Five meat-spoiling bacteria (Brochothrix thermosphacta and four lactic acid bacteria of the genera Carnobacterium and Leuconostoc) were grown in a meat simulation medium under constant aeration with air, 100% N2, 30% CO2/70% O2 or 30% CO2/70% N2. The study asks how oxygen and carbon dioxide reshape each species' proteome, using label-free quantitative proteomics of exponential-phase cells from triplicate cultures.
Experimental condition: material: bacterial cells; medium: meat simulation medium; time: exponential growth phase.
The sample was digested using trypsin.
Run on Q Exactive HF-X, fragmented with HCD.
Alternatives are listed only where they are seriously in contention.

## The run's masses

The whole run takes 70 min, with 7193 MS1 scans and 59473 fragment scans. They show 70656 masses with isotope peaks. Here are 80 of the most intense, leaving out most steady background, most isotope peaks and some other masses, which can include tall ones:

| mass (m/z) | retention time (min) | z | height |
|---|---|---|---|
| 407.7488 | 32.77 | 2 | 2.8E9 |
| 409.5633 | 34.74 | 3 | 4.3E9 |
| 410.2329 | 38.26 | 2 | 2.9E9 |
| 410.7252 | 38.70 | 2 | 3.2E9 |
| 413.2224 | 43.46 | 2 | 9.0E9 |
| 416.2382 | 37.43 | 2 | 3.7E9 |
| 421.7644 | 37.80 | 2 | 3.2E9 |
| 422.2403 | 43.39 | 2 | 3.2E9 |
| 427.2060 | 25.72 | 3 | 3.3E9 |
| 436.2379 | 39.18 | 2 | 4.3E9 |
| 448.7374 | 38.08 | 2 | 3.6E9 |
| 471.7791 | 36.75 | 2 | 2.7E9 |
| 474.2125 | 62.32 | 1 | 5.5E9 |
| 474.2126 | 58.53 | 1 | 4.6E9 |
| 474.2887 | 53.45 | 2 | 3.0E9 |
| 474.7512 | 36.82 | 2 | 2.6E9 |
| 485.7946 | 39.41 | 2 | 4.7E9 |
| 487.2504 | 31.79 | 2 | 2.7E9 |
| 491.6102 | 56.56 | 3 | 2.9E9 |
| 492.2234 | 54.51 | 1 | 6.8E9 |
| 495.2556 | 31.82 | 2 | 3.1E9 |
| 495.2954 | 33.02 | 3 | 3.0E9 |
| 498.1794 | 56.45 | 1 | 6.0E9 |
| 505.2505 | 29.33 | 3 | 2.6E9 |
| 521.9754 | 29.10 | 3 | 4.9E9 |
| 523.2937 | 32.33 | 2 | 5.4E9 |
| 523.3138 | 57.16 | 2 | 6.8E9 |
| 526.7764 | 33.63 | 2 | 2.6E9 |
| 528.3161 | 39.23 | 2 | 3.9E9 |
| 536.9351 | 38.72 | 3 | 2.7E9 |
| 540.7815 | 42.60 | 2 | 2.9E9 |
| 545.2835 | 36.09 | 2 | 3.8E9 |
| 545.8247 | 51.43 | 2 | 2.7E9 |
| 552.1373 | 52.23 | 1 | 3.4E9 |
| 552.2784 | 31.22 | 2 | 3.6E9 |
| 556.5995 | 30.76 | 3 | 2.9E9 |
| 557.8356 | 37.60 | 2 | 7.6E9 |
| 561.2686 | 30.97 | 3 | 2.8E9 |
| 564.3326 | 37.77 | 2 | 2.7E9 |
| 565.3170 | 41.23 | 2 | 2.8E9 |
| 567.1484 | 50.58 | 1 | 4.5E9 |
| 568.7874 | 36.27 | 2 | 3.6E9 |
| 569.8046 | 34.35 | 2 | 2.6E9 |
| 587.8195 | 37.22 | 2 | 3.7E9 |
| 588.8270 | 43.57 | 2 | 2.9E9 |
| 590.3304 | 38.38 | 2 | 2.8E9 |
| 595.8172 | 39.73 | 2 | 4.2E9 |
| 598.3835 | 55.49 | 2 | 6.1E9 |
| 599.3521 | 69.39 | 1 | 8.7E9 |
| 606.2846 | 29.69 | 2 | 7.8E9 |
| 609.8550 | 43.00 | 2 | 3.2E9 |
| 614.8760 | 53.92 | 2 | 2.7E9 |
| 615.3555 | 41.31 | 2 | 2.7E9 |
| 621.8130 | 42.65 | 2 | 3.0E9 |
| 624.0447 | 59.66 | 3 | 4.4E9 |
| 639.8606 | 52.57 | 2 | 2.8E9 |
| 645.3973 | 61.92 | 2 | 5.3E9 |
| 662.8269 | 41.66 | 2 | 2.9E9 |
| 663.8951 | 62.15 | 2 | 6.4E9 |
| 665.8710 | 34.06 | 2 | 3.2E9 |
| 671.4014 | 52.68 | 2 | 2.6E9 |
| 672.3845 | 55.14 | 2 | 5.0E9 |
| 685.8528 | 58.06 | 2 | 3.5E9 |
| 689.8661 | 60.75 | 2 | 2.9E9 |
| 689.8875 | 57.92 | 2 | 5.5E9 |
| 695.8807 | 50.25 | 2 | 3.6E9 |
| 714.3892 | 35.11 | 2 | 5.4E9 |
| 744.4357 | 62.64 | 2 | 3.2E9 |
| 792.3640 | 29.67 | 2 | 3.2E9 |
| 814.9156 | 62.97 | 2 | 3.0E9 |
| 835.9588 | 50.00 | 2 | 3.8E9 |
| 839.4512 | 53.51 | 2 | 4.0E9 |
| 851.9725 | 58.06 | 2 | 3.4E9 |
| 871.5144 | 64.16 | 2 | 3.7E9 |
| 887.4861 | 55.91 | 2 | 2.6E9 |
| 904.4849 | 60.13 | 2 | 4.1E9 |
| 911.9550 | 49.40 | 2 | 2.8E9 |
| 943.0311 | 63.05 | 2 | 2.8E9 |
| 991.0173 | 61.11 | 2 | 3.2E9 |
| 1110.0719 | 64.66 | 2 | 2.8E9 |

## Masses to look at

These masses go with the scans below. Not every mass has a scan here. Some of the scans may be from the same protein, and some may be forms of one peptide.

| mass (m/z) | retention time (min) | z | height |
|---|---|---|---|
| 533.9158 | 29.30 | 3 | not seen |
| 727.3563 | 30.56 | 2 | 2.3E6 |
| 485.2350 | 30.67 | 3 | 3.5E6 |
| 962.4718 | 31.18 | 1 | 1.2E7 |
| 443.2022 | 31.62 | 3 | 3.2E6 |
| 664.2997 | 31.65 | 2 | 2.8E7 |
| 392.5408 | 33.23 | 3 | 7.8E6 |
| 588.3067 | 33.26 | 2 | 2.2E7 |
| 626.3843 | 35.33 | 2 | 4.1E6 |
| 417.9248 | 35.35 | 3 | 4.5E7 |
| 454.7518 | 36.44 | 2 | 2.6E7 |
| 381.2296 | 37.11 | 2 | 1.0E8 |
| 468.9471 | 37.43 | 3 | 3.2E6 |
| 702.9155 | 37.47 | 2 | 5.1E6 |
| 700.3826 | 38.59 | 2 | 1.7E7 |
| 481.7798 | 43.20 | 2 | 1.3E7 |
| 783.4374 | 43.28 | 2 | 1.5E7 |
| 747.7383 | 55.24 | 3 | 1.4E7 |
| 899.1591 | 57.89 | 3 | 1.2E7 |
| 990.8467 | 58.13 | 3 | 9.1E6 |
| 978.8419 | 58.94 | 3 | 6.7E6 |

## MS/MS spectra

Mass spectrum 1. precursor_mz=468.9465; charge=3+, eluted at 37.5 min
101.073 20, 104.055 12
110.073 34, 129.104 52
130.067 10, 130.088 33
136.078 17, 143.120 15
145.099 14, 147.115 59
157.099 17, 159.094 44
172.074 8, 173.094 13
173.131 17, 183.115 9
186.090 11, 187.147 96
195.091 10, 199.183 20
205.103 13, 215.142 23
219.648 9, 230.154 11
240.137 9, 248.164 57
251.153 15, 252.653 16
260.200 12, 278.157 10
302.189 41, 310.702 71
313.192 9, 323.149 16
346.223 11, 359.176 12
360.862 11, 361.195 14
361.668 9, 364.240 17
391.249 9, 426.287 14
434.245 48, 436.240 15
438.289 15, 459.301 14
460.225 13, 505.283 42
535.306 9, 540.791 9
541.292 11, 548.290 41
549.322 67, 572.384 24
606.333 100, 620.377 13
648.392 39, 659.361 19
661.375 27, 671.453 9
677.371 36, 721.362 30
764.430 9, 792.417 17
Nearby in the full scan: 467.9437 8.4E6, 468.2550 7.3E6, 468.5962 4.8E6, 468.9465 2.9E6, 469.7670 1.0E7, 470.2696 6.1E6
Peak assignments: 101.07 immonium Q; 129.10 y(1)-H2O; 130.09 y(1)-NH3; 136.08 immonium Y; 147.12 y(1); 183.12 b(2)-NH3; 230.15 y(4)++; 260.20 y(2); 459.30 y(4); 460.23 b(4)-NH3; 572.38 y(5); 671.45 y(6)
Proposed sequence: KAYNQQVLAQLK isolated at M+1 (probable, 85%); none of these (unlikely, 15%)
From: Protein-tyrosine-phosphatase (CKN69_04970, A0A5F0N2M3)

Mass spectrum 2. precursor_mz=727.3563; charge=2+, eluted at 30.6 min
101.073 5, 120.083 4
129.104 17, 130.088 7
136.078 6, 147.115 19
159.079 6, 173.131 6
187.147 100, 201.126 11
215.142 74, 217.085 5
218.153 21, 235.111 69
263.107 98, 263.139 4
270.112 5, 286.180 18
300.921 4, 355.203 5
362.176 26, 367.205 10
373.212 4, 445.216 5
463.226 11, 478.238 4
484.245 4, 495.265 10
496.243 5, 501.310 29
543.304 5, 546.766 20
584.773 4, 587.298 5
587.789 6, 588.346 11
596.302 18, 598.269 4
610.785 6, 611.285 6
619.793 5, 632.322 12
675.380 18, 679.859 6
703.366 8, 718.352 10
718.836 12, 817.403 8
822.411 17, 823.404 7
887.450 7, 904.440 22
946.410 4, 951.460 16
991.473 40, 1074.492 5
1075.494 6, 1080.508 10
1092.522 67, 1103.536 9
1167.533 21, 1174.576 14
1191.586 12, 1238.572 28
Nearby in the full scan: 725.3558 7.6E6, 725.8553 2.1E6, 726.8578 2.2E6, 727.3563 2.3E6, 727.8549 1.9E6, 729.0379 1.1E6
Peak assignments: 101.07 immonium Q; 120.08 immonium F; 129.10 y(1)-H2O; 130.09 y(1)-NH3; 136.08 immonium Y; 147.12 y(1); 173.13 int(VT-CO); 201.13 int(VT); 235.11 a(2); 263.11 b(2); 362.18 b(3); 367.21 y(3); 445.22 b(4)-H2O; 463.23 b(4); 478.24 y(4)-NH3; 495.27 y(4); 496.24 y(9)++; 546.77 y(10)++; 587.30 y(11)-H2O++; 587.79 y(11)-NH3++; 596.30 y(11)++; 632.32 y(5); 703.37 y(6); 718.84 precursor-NH3++; 817.40 y(7); 904.44 y(8); 991.47 y(9); 1075.49 y(10)-NH3; 1092.52 y(10); 1174.58 y(11)-NH3; 1191.59 y(11)
Proposed sequence: DFVTSSNAHQGYK (probable, 90%)
From: Protein-tyrosine-phosphatase (CKN69_04970, A0A5F0N2M3)

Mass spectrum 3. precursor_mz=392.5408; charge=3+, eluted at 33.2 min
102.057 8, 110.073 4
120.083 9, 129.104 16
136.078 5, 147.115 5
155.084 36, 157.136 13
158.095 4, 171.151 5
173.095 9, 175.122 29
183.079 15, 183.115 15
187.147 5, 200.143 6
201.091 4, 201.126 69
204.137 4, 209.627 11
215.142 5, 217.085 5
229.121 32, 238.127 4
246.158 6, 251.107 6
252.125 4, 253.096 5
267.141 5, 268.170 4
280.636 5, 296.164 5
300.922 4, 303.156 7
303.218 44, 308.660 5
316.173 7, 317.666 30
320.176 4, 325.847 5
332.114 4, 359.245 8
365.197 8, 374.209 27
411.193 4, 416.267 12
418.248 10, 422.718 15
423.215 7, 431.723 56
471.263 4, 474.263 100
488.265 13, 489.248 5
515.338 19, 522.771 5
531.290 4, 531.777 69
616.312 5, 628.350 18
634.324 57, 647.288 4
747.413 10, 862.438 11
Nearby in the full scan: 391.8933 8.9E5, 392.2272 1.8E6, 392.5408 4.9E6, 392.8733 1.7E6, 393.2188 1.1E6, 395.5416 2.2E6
Peak assignments: 102.06 a(1); 158.10 y(1)-NH3; 173.10 a(2); 175.12 y(1); 183.08 b(2)-H2O; 187.15 int(LT-CO); 201.09 b(2); 201.13 int(LD-CO); 209.63 y(3)++; 215.14 int(LT); 217.09 int(TD); 229.12 int(LD); 267.14 y(4)++; 296.16 b(3)-H2O; 303.22 y(2); 308.66 y(5)-H2O++; 317.67 y(5)++; 325.85 y(8)+++; 332.11 int(TDD); 374.21 y(6)++; 411.19 b(4)-H2O; 418.25 y(3); 422.72 y(7)-H2O++; 431.72 y(7)++; 488.27 y(8)++; 616.31 y(5)-H2O; 634.32 y(5); 747.41 y(6); 862.44 y(7)
Proposed sequence: EALDLTDDKR (confident, 99%)
From: Protein-tyrosine-phosphatase (CKN69_04970, A0A5F0N2M3)

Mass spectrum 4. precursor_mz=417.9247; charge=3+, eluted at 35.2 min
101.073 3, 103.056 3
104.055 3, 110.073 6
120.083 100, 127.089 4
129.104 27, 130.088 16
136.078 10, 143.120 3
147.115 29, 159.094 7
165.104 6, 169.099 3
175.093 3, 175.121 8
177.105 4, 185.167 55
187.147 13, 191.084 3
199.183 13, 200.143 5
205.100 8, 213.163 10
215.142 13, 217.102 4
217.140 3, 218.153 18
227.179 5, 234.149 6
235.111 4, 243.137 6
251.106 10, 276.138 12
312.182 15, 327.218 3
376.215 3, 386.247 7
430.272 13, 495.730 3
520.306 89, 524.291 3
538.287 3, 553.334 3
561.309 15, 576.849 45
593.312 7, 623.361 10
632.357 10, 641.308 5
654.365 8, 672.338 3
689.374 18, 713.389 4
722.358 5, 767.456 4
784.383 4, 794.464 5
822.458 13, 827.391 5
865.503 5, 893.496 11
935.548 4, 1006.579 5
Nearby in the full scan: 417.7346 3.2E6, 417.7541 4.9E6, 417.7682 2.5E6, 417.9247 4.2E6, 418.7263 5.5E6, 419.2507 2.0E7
Peak assignments: 129.10 y(1)-H2O; 130.09 y(1)-NH3; 147.12 y(1); 185.17 a(2); 200.14 y(2)-H2O; 213.16 b(2); 218.15 y(2); 327.22 int(GIR); 386.25 y(4); 520.31 y(10)++; 553.33 b(11)++; 576.85 y(11)++; 713.39 y(7)
Proposed sequence: VLGIRPETPAAK (confident, 99%)
From: Topological determinant of cell division (CKN69_00355, A0A7Z8G690)
Probable second peptide in the scan: FGAMPVSK (2+), giving 205.10 b(2); 234.15 y(2); 276.14 b(3); 430.27 y(4); 632.36 y(6); 689.37 y(7)

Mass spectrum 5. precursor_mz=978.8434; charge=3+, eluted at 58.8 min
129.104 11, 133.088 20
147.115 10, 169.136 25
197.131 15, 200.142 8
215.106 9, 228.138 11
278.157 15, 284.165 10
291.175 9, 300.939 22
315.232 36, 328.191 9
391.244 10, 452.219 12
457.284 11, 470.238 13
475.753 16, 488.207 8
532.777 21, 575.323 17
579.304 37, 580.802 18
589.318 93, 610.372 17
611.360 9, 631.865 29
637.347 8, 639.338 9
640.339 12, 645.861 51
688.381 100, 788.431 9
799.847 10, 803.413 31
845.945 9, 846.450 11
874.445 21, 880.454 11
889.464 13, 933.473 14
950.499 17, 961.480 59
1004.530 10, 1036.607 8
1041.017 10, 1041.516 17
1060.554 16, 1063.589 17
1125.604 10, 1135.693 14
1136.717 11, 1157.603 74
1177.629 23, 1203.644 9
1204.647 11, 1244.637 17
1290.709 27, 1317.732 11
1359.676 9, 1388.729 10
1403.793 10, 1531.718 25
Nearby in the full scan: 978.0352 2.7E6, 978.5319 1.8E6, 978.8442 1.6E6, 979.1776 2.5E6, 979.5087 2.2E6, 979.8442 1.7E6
Peak assignments: 129.10 y(1)-H2O; 147.12 y(1); 169.14 int(PV-CO); 197.13 int(PV); 200.14 int(VQ-CO); 228.14 int(VQ); 278.16 y(2); 284.17 int(SPV); 391.24 y(3); 475.75 b(8)++; 579.30 y(11)++; 580.80 b(10)-NH3++; 589.32 b(10)++; 637.35 b(11)-NH3++; 645.86 b(11)++; 688.38 y(6); 788.43 b(14)++; 845.95 b(15)++; 846.45 b(15)++ M+1; 874.45 y(8); 880.45 b(16)-H2O++; 889.46 b(16)++; 933.47 b(8)-NH3; 950.50 b(8); 961.48 y(9); 1060.55 y(10); 1063.59 b(9); 1157.60 y(11); 1177.63 b(10); 1244.64 y(12); 1290.71 b(11); 1359.68 y(13); 1403.79 b(12); 1531.72 y(15)
Proposed sequence: LPNVQNHFINILGDDSPVSADPAEIMK (confident, 98%)
From: Protein-tyrosine-phosphatase (CKN69_04970, A0A5F0N2M3)

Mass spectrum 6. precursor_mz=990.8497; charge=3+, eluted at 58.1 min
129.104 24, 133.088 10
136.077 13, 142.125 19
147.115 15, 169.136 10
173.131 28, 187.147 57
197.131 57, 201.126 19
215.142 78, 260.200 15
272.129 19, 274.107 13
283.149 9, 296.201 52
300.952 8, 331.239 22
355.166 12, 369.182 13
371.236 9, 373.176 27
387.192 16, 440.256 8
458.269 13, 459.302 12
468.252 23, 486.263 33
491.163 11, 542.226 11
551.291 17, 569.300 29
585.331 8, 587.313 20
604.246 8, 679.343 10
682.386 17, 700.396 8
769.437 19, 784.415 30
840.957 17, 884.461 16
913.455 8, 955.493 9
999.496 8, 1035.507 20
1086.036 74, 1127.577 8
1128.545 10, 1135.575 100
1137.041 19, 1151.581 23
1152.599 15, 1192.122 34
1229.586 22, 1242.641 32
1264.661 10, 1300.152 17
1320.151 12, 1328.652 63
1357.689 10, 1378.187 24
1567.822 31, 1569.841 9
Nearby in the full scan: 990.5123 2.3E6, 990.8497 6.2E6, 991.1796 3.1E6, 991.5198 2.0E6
Peak assignments: 129.10 y(1)-H2O; 136.08 immonium Y; 147.12 y(1); 173.13 int(TV-CO); 187.15 a(2); 197.13 b(2)-H2O; 201.13 int(TV); 215.14 b(2); 260.20 y(2); 272.13 int(VGD); 274.11 int(GDT); 296.20 b(3)-H2O; 331.24 y(3); 371.24 b(4); 373.18 int(TVGD); 387.19 int(GDTI); 458.27 a(5); 459.30 y(4); 468.25 b(5)-H2O; 486.26 b(5); 491.16 int(TC[Carbamidomethyl]ND); 569.30 b(6)-H2O; 587.31 b(6); 679.34 y(11)++; 682.39 b(7)-H2O; 700.40 b(7); 769.44 y(6); 784.42 y(13)++; 840.96 y(14)++; 884.46 y(7); 955.49 y(16)++; 999.50 y(8); 1035.51 y(17)++; 1086.04 y(18)++; 1128.55 y(9); 1135.58 y(19)++; 1192.12 y(20)++; 1229.59 y(10); 1242.64 y(21)++; 1300.15 y(22)++; 1320.15 b(23)++; 1328.65 y(23)++; 1357.69 y(11); 1378.19 y(24)++; 1567.82 y(13)
Proposed sequence: LTVGDTIVTC[Carbamidomethyl]NDLPIKTEDDFYQALK isolated at M+1 (confident, 99%)
From: Topological determinant of cell division (CKN69_00355, A0A7Z8G690)

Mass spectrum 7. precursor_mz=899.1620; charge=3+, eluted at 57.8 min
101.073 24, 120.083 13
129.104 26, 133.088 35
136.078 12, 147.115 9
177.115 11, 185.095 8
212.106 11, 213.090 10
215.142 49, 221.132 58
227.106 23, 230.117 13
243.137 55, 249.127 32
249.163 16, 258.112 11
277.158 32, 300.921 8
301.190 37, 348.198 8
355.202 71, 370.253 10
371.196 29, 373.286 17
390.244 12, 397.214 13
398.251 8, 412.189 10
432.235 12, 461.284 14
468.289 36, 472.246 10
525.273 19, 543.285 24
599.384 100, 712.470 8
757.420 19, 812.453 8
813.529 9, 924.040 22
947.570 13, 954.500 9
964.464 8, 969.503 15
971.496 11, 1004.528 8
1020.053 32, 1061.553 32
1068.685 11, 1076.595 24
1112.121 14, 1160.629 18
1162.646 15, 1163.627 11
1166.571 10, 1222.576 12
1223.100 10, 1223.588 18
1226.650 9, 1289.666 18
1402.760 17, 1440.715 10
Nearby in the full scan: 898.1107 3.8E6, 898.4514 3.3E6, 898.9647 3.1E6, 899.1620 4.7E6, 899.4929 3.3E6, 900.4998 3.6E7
Peak assignments: 101.07 immonium Q; 136.08 immonium Y; 215.14 a(2); 243.14 b(2); 348.20 int(AIY); 355.20 int(PEK); 371.20 b(3); 373.29 y(3); 468.29 int(IPEK); 472.25 b(4); 525.27 b(5)-H2O; 543.29 b(5); 599.38 y(5); 712.47 y(6); 1020.05 y(18)++; 1068.69 y(10); 1076.60 y(19)++; 1112.12 y(20)++; 1162.65 y(21)++
Proposed sequence: LEQTAIYEDSPHEIGVVTIPEKLI isolated at M+1 (probable, 90%)
From: Topological determinant of cell division (CKN69_00355, A0A7Z8G690)

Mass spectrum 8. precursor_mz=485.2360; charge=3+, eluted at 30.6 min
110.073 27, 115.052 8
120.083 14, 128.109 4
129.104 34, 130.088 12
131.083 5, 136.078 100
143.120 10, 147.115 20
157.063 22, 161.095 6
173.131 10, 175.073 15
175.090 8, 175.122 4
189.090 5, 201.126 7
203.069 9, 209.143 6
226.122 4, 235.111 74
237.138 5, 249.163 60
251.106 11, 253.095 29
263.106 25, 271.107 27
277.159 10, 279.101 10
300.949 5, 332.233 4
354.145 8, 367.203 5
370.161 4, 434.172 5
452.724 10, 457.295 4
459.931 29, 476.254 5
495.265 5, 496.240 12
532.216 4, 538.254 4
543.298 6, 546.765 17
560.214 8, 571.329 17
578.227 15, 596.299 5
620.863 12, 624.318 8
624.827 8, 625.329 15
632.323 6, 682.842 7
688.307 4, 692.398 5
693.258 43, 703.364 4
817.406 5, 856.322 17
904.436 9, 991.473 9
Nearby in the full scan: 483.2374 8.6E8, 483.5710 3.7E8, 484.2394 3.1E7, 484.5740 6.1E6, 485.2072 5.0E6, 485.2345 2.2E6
Same neutral mass as scan 2, in a different charge state and at about the same time. Recurring here: scan 2's y(5), y(6), y(7), y(8), y(9), y(9)++, y(10)++ and y(11)++.
Peak assignments: 110.07 immonium H; 120.08 immonium F; 129.10 y(1)-H2O; 130.09 y(1)-NH3; 136.08 immonium Y; 147.12 y(1); 235.11 a(2); 263.11 b(2); 367.20 y(3); 452.72 y(8)++; 495.27 y(4); 496.24 y(9)++; 538.25 y(10)-NH3++; 546.77 y(10)++; 596.30 y(11)++; 632.32 y(5); 703.36 y(6); 817.41 y(7); 904.44 y(8); 991.47 y(9)
Proposed sequence: DFVTSSNAHQGYK (confident, 99%)
From: Protein-tyrosine-phosphatase (CKN69_04970, A0A5F0N2M3)

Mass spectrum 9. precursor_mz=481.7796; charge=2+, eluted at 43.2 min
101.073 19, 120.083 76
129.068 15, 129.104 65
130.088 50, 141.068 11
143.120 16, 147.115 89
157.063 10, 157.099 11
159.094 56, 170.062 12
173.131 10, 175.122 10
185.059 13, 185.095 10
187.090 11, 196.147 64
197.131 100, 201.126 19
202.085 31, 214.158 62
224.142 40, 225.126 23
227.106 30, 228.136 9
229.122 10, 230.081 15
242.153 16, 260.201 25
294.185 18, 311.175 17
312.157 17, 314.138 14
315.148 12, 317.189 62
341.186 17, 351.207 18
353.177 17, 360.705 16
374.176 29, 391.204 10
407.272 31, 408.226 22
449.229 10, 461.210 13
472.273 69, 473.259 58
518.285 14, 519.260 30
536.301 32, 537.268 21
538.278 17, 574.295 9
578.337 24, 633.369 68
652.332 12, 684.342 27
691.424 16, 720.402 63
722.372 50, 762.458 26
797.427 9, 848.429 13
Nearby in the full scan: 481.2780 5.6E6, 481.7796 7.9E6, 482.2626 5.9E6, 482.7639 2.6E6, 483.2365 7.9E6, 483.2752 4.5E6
Peak assignments: 101.07 a(1); 120.08 immonium F; 129.10 y(1)-H2O; 130.09 y(1)-NH3; 147.12 y(1); 157.10 int(SP-CO); 173.13 int(LS-CO); 185.10 int(SP); 201.13 int(LS); 214.16 a(2); 224.14 b(2)-H2O; 225.13 b(2)-NH3; 227.11 int(PE); 242.15 b(2); 260.20 y(2); 311.18 b(3)-H2O; 312.16 b(3)-NH3; 314.14 int(SPE); 317.19 y(5)++; 360.71 y(6)++; 374.18 int(PEF); 407.27 y(3); 408.23 b(4)-H2O; 461.21 int(SPEF); 472.27 precursor-H2O++; 633.37 y(5); 684.34 b(6)-H2O; 720.40 y(6); 797.43 b(7)-H2O
Proposed sequence: QLSPEFLK isolated at M+1 (confident, 99%)
From: Topological determinant of cell division (CKN69_00355, A0A7Z8G690)

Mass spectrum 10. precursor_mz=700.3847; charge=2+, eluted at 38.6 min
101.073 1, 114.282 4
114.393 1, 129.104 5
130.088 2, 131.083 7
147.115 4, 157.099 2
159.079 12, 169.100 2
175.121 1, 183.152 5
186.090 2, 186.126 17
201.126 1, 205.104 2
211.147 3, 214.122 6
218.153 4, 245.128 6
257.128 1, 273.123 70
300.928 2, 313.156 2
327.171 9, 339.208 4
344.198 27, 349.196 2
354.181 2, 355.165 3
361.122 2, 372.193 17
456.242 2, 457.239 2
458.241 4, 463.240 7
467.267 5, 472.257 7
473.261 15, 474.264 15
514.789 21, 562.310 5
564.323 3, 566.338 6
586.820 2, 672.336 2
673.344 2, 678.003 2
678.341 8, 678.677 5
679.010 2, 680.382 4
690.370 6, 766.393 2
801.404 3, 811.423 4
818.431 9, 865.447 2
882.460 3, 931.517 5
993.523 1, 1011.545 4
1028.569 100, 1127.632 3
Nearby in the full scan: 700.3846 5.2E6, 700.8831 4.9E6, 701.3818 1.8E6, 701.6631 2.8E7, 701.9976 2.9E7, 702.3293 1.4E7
Peak assignments: 101.07 immonium Q; 129.10 y(1)-H2O; 130.09 y(1)-NH3; 131.08 a(2); 147.12 y(1); 159.08 b(2); 183.15 int(PI-CO); 186.09 int(AN); 186.13 int(NV-CO); 201.13 y(2)-NH3; 211.15 int(PI); 214.12 int(NV); 218.15 y(2); 245.13 a(3); 257.13 int(QQ); 273.12 b(3); 339.21 int(PIQ); 344.20 a(4); 349.20 y(3); 354.18 b(4)-H2O; 355.17 b(4)-NH3; 372.19 b(4); 463.24 y(4); 467.27 int(PIQQ); 514.79 y(9)++; 562.31 y(5); 564.32 y(10)++; 566.34 int(PIQQV); 673.34 y(6)-NH3; 680.38 int(PIQQVN); 690.37 y(6); 801.40 y(7)-NH3; 818.43 y(7); 931.52 y(8); 1011.55 y(9)-NH3; 1028.57 y(9); 1127.63 y(10)
Proposed sequence: SANVPIQQVNMAK (confident, 99%)
From: Protein-tyrosine-phosphatase (CKN69_04970, A0A5F0N2M3)

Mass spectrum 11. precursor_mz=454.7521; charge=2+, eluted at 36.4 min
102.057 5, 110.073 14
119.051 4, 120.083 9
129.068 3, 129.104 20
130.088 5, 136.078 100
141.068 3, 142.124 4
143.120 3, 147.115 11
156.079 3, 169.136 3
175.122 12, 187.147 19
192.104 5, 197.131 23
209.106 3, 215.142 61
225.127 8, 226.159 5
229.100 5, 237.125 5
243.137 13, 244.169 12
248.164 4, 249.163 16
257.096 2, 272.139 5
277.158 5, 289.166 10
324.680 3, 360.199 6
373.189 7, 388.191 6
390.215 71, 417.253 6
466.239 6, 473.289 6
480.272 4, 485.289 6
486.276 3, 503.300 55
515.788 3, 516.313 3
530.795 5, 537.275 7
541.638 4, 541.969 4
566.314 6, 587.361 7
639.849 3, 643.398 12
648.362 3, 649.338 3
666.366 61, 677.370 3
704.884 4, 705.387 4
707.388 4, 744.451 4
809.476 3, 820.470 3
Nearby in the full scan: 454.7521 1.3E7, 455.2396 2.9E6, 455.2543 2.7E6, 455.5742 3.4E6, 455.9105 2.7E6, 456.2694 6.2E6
Peak assignments: 102.06 a(1); 136.08 immonium Y; 175.12 y(1); 215.14 a(2); 225.13 b(2)-H2O; 243.14 b(2); 249.16 int(LY-CO); 272.14 y(2)-NH3; 277.16 int(LY); 289.17 y(2); 324.68 y(5)-H2O++; 373.19 y(3)-NH3; 388.19 b(3)-H2O; 390.22 y(3); 485.29 y(4)-H2O; 486.28 y(4)-NH3; 503.30 y(4); 649.34 y(5)-NH3; 666.37 y(5)
Proposed sequence: ELYLTNR (confident, 99%)
From: Protein-tyrosine-phosphatase (CKN69_04970, A0A5F0N2M3)
Probable second peptide in the scan: NGDEKLGIASMTK (3+), giving 147.12 y(1); 248.16 y(2); 466.24 y(4); 537.28 y(5); 707.39 y(7); 820.47 y(8)

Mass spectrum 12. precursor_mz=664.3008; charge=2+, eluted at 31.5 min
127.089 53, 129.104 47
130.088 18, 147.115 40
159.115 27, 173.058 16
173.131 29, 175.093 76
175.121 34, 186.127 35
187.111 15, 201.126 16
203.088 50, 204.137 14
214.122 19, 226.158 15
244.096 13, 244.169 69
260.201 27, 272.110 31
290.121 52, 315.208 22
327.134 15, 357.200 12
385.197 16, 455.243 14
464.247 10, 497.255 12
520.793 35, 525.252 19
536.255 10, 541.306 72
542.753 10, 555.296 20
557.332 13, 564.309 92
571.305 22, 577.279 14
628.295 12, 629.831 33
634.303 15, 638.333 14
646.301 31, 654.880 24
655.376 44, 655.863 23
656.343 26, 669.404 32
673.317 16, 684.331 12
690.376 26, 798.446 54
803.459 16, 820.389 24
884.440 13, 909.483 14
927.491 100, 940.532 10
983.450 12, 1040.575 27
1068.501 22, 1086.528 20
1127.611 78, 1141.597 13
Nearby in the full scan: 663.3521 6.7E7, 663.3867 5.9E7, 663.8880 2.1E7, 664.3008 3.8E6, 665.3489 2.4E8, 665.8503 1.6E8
Peak assignments: 129.10 y(1)-H2O; 130.09 y(1)-NH3; 147.12 y(1); 173.06 b(2); 186.13 y(2)-H2O; 187.11 y(2)-NH3; 204.14 y(2); 244.10 b(3); 327.13 b(4)-H2O; 536.26 y(5); 542.75 y(9)++; 673.32 y(6); 820.39 y(7); 983.45 y(8)
Proposed sequence: DGATYFHC[Carbamidomethyl]TAGK (probable, 90%)
From: Protein-tyrosine-phosphatase (CKN69_04970, A0A5F0N2M3)
Probable second peptide in the scan: SVSNHIATEEIK (2+), giving 260.20 y(2); 525.25 b(5); 638.33 b(6); 690.38 y(6); 803.46 y(7); 1141.60 y(10)

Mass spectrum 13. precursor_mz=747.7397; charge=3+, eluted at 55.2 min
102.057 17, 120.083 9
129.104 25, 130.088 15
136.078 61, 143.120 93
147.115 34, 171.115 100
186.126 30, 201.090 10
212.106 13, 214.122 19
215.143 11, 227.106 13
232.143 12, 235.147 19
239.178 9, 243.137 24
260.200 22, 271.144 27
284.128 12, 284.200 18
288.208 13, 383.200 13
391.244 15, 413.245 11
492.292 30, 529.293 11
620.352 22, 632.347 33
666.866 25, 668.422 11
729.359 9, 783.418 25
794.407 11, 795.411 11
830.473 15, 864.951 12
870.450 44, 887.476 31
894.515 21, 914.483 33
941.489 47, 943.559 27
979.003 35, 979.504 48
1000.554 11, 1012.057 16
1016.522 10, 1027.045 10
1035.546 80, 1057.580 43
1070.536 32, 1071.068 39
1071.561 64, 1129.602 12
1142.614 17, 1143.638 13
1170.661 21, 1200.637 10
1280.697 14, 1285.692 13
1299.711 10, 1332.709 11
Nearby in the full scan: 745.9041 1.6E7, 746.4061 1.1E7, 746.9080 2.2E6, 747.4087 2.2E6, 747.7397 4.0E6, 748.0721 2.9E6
Peak assignments: 102.06 immonium E; 129.10 y(1)-H2O; 130.09 y(1)-NH3; 136.08 immonium Y; 143.12 a(2); 147.12 y(1); 171.12 b(2); 201.09 int(EA); 215.14 int(LE-CO); 227.11 int(PE); 243.14 int(LE); 260.20 y(2); 284.20 b(3); 391.24 y(3); 413.25 b(4); 492.29 y(4); 529.29 b(9)++; 620.35 y(5); 668.42 b(6); 729.36 y(12)-H2O++; 783.42 y(6); 864.95 y(14)++; 870.45 y(7); 894.52 b(8); 914.48 y(15)++; 941.49 y(8); 979.00 y(16)++; 979.50 y(16)++ M+1; 1035.55 y(17)++; 1057.58 b(9); 1070.54 y(9); 1071.07 y(18)++; 1071.56 y(18)++ M+1; 1170.66 b(10); 1299.71 b(11)
Proposed sequence: VALEVRPEYLEASYQTMLK isolated at M+1 (confident, 99%)
From: Protein-tyrosine-phosphatase (CKN69_04970, A0A5F0N2M3)

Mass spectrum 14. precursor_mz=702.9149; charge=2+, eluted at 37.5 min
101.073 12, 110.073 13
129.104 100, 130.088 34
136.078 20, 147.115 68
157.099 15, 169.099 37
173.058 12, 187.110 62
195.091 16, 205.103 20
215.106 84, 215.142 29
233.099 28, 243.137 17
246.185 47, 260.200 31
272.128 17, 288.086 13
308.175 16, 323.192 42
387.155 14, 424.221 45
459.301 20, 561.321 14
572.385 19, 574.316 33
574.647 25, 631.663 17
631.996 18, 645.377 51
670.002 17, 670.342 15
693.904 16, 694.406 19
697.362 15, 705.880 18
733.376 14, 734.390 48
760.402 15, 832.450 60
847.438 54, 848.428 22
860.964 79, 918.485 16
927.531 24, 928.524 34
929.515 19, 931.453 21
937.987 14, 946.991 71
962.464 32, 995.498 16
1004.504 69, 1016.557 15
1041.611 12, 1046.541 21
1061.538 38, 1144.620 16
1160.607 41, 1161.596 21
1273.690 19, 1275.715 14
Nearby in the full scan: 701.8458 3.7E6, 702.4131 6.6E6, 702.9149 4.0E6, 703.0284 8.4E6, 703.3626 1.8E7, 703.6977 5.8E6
Peak assignments: 101.07 immonium Q; 129.10 y(1)-H2O; 130.09 y(1)-NH3; 136.08 immonium Y; 147.12 y(1); 260.20 y(2); 459.30 y(4); 572.39 y(5); 693.90 precursor-NH3++; 694.41 precursor-NH3++ M+1; 733.38 b(6); 832.45 b(7); 927.53 b(8)-H2O; 1016.56 b(9); 1041.61 y(9); 1144.62 b(10); 1275.72 y(11)
Proposed sequence: KAYNQQVLAQLK isolated at M+1 (probable, 90%)
From: Protein-tyrosine-phosphatase (CKN69_04970, A0A5F0N2M3)

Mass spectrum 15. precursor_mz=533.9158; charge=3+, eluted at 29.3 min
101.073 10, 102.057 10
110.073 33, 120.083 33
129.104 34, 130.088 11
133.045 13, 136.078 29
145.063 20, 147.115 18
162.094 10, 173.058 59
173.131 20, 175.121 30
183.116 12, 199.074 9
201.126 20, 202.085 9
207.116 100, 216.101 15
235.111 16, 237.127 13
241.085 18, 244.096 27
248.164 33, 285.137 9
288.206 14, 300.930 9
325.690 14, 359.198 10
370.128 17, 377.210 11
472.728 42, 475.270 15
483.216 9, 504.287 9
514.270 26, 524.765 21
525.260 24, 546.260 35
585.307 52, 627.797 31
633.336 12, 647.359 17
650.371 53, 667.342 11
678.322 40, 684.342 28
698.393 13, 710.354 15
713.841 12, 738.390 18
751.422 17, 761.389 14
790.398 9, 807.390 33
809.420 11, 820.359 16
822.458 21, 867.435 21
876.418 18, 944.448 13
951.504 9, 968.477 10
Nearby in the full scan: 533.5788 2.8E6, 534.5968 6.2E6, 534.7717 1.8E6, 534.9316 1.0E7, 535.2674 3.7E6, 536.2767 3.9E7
Peak assignments: 110.07 immonium H; 120.08 immonium F; 133.05 immonium C(cam); 136.08 immonium Y; 145.06 a(2); 173.06 b(2); 175.12 y(1); 216.10 a(3); 244.10 b(3); 472.73 y(8)++; 475.27 y(4); 546.26 y(9)++; 627.80 y(10)++; 647.36 y(6); 678.32 y(11)++; 713.84 y(12)++; 807.39 y(7); 944.45 y(8)
Proposed sequence: DGATYFHC[Carbamidomethyl]TAGKDR isolated at M+1 (confident, 99%)
From: Protein-tyrosine-phosphatase (CKN69_04970, A0A5F0N2M3)

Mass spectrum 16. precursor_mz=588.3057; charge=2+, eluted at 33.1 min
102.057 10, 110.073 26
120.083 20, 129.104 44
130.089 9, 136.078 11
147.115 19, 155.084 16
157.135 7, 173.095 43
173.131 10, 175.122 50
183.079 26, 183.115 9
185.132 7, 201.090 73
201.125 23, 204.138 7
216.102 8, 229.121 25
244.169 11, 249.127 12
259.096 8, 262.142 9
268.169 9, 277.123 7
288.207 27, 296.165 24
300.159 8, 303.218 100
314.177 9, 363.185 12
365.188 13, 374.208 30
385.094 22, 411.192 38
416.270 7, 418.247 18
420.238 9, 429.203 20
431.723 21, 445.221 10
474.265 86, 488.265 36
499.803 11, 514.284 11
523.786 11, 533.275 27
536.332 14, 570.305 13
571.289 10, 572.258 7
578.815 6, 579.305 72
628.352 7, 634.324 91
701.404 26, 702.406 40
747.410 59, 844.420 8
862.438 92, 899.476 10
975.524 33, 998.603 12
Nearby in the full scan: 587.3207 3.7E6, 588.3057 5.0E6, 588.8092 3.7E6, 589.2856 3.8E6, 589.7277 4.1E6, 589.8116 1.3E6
The same neutral mass as scan 3, in a different charge state and at about the same time. The peaks in common include that scan's y(2), y(3), y(5), y(6), y(6)++, y(7), y(7)++ and y(8)++.
Peak assignments: 102.06 a(1); 157.14 int(AL-CO); 173.10 a(2); 175.12 y(1); 183.08 b(2)-H2O; 185.13 int(AL); 201.09 b(2); 201.13 int(LD-CO); 229.12 int(LD); 296.17 b(3)-H2O; 300.16 int(ALD); 303.22 y(2); 314.18 b(3); 374.21 y(6)++; 411.19 b(4)-H2O; 418.25 y(3); 429.20 b(4); 431.72 y(7)++; 488.27 y(8)++; 523.79 y(9)++; 533.28 y(4); 579.31 precursor-H2O++; 634.32 y(5); 747.41 y(6); 844.42 y(7)-H2O; 862.44 y(7); 975.52 y(8)
Proposed sequence: EALDLTDDKR (confident, 99%)
From: Protein-tyrosine-phosphatase (CKN69_04970, A0A5F0N2M3)

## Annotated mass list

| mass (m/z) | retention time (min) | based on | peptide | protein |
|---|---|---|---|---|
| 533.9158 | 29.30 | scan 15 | DGATYFHC[Carbamidomethyl]TAGKDR isolated at M+1 | Protein-tyrosine-phosphatase (A0A5F0N2M3) |
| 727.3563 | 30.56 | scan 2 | DFVTSSNAHQGYK | Protein-tyrosine-phosphatase (A0A5F0N2M3) |
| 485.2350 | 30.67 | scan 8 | DFVTSSNAHQGYK | Protein-tyrosine-phosphatase (A0A5F0N2M3) |
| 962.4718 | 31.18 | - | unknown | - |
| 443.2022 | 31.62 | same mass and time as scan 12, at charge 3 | DGATYFHC[Carbamidomethyl]TAGK | Protein-tyrosine-phosphatase (A0A5F0N2M3) |
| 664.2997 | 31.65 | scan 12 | DGATYFHC[Carbamidomethyl]TAGK | Protein-tyrosine-phosphatase (A0A5F0N2M3) |
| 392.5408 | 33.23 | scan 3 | EALDLTDDKR | Protein-tyrosine-phosphatase (A0A5F0N2M3) |
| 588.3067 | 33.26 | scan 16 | EALDLTDDKR | Protein-tyrosine-phosphatase (A0A5F0N2M3) |
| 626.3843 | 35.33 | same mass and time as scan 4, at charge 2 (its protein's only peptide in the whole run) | VLGIRPETPAAK | Topological determinant of cell division (A0A7Z8G690) (rests on one peptide) |
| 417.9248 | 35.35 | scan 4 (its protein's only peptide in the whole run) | VLGIRPETPAAK | Topological determinant of cell division (A0A7Z8G690) (rests on one peptide) |
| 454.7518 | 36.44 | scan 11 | ELYLTNR | Protein-tyrosine-phosphatase (A0A5F0N2M3) |
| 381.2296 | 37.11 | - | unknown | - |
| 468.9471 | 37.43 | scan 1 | KAYNQQVLAQLK isolated at M+1 | Protein-tyrosine-phosphatase (A0A5F0N2M3) |
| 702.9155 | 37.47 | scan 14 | KAYNQQVLAQLK isolated at M+1 | Protein-tyrosine-phosphatase (A0A5F0N2M3) |
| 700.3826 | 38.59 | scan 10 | SANVPIQQVNMAK | Protein-tyrosine-phosphatase (A0A5F0N2M3) |
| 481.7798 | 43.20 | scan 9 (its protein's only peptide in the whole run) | QLSPEFLK isolated at M+1 | Topological determinant of cell division (A0A7Z8G690) (rests on one peptide) |
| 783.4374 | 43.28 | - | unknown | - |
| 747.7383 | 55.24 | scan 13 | VALEVRPEYLEASYQTMLK isolated at M+1 | Protein-tyrosine-phosphatase (A0A5F0N2M3) |
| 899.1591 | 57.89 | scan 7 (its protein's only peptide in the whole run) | LEQTAIYEDSPHEIGVVTIPEKLI isolated at M+1 | Topological determinant of cell division (A0A7Z8G690) (rests on one peptide) |
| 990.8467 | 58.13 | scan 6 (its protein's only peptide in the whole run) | LTVGDTIVTC[Carbamidomethyl]NDLPIKTEDDFYQALK isolated at M+1 | Topological determinant of cell division (A0A7Z8G690) (rests on one peptide) |
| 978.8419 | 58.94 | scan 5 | LPNVQNHFINILGDDSPVSADPAEIMK | Protein-tyrosine-phosphatase (A0A5F0N2M3) |

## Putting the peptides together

- Scans 1, 2, 3, 5, 8, 10, 11, 12, 13, 14, 15 and 16: 9 peptides of Protein-tyrosine-phosphatase (CKN69_04970, A0A5F0N2M3). These scans cover residues 80-106, 125-137, 148-161, 192-235, 246-255 and 260-266 of its 266 residues.
- Scans 4, 6, 7 and 9: 4 peptides of Topological determinant of cell division (CKN69_00355, A0A7Z8G690). These scans cover residues 174-181, 317-328, 331-356 and 375-398 of its 398 residues.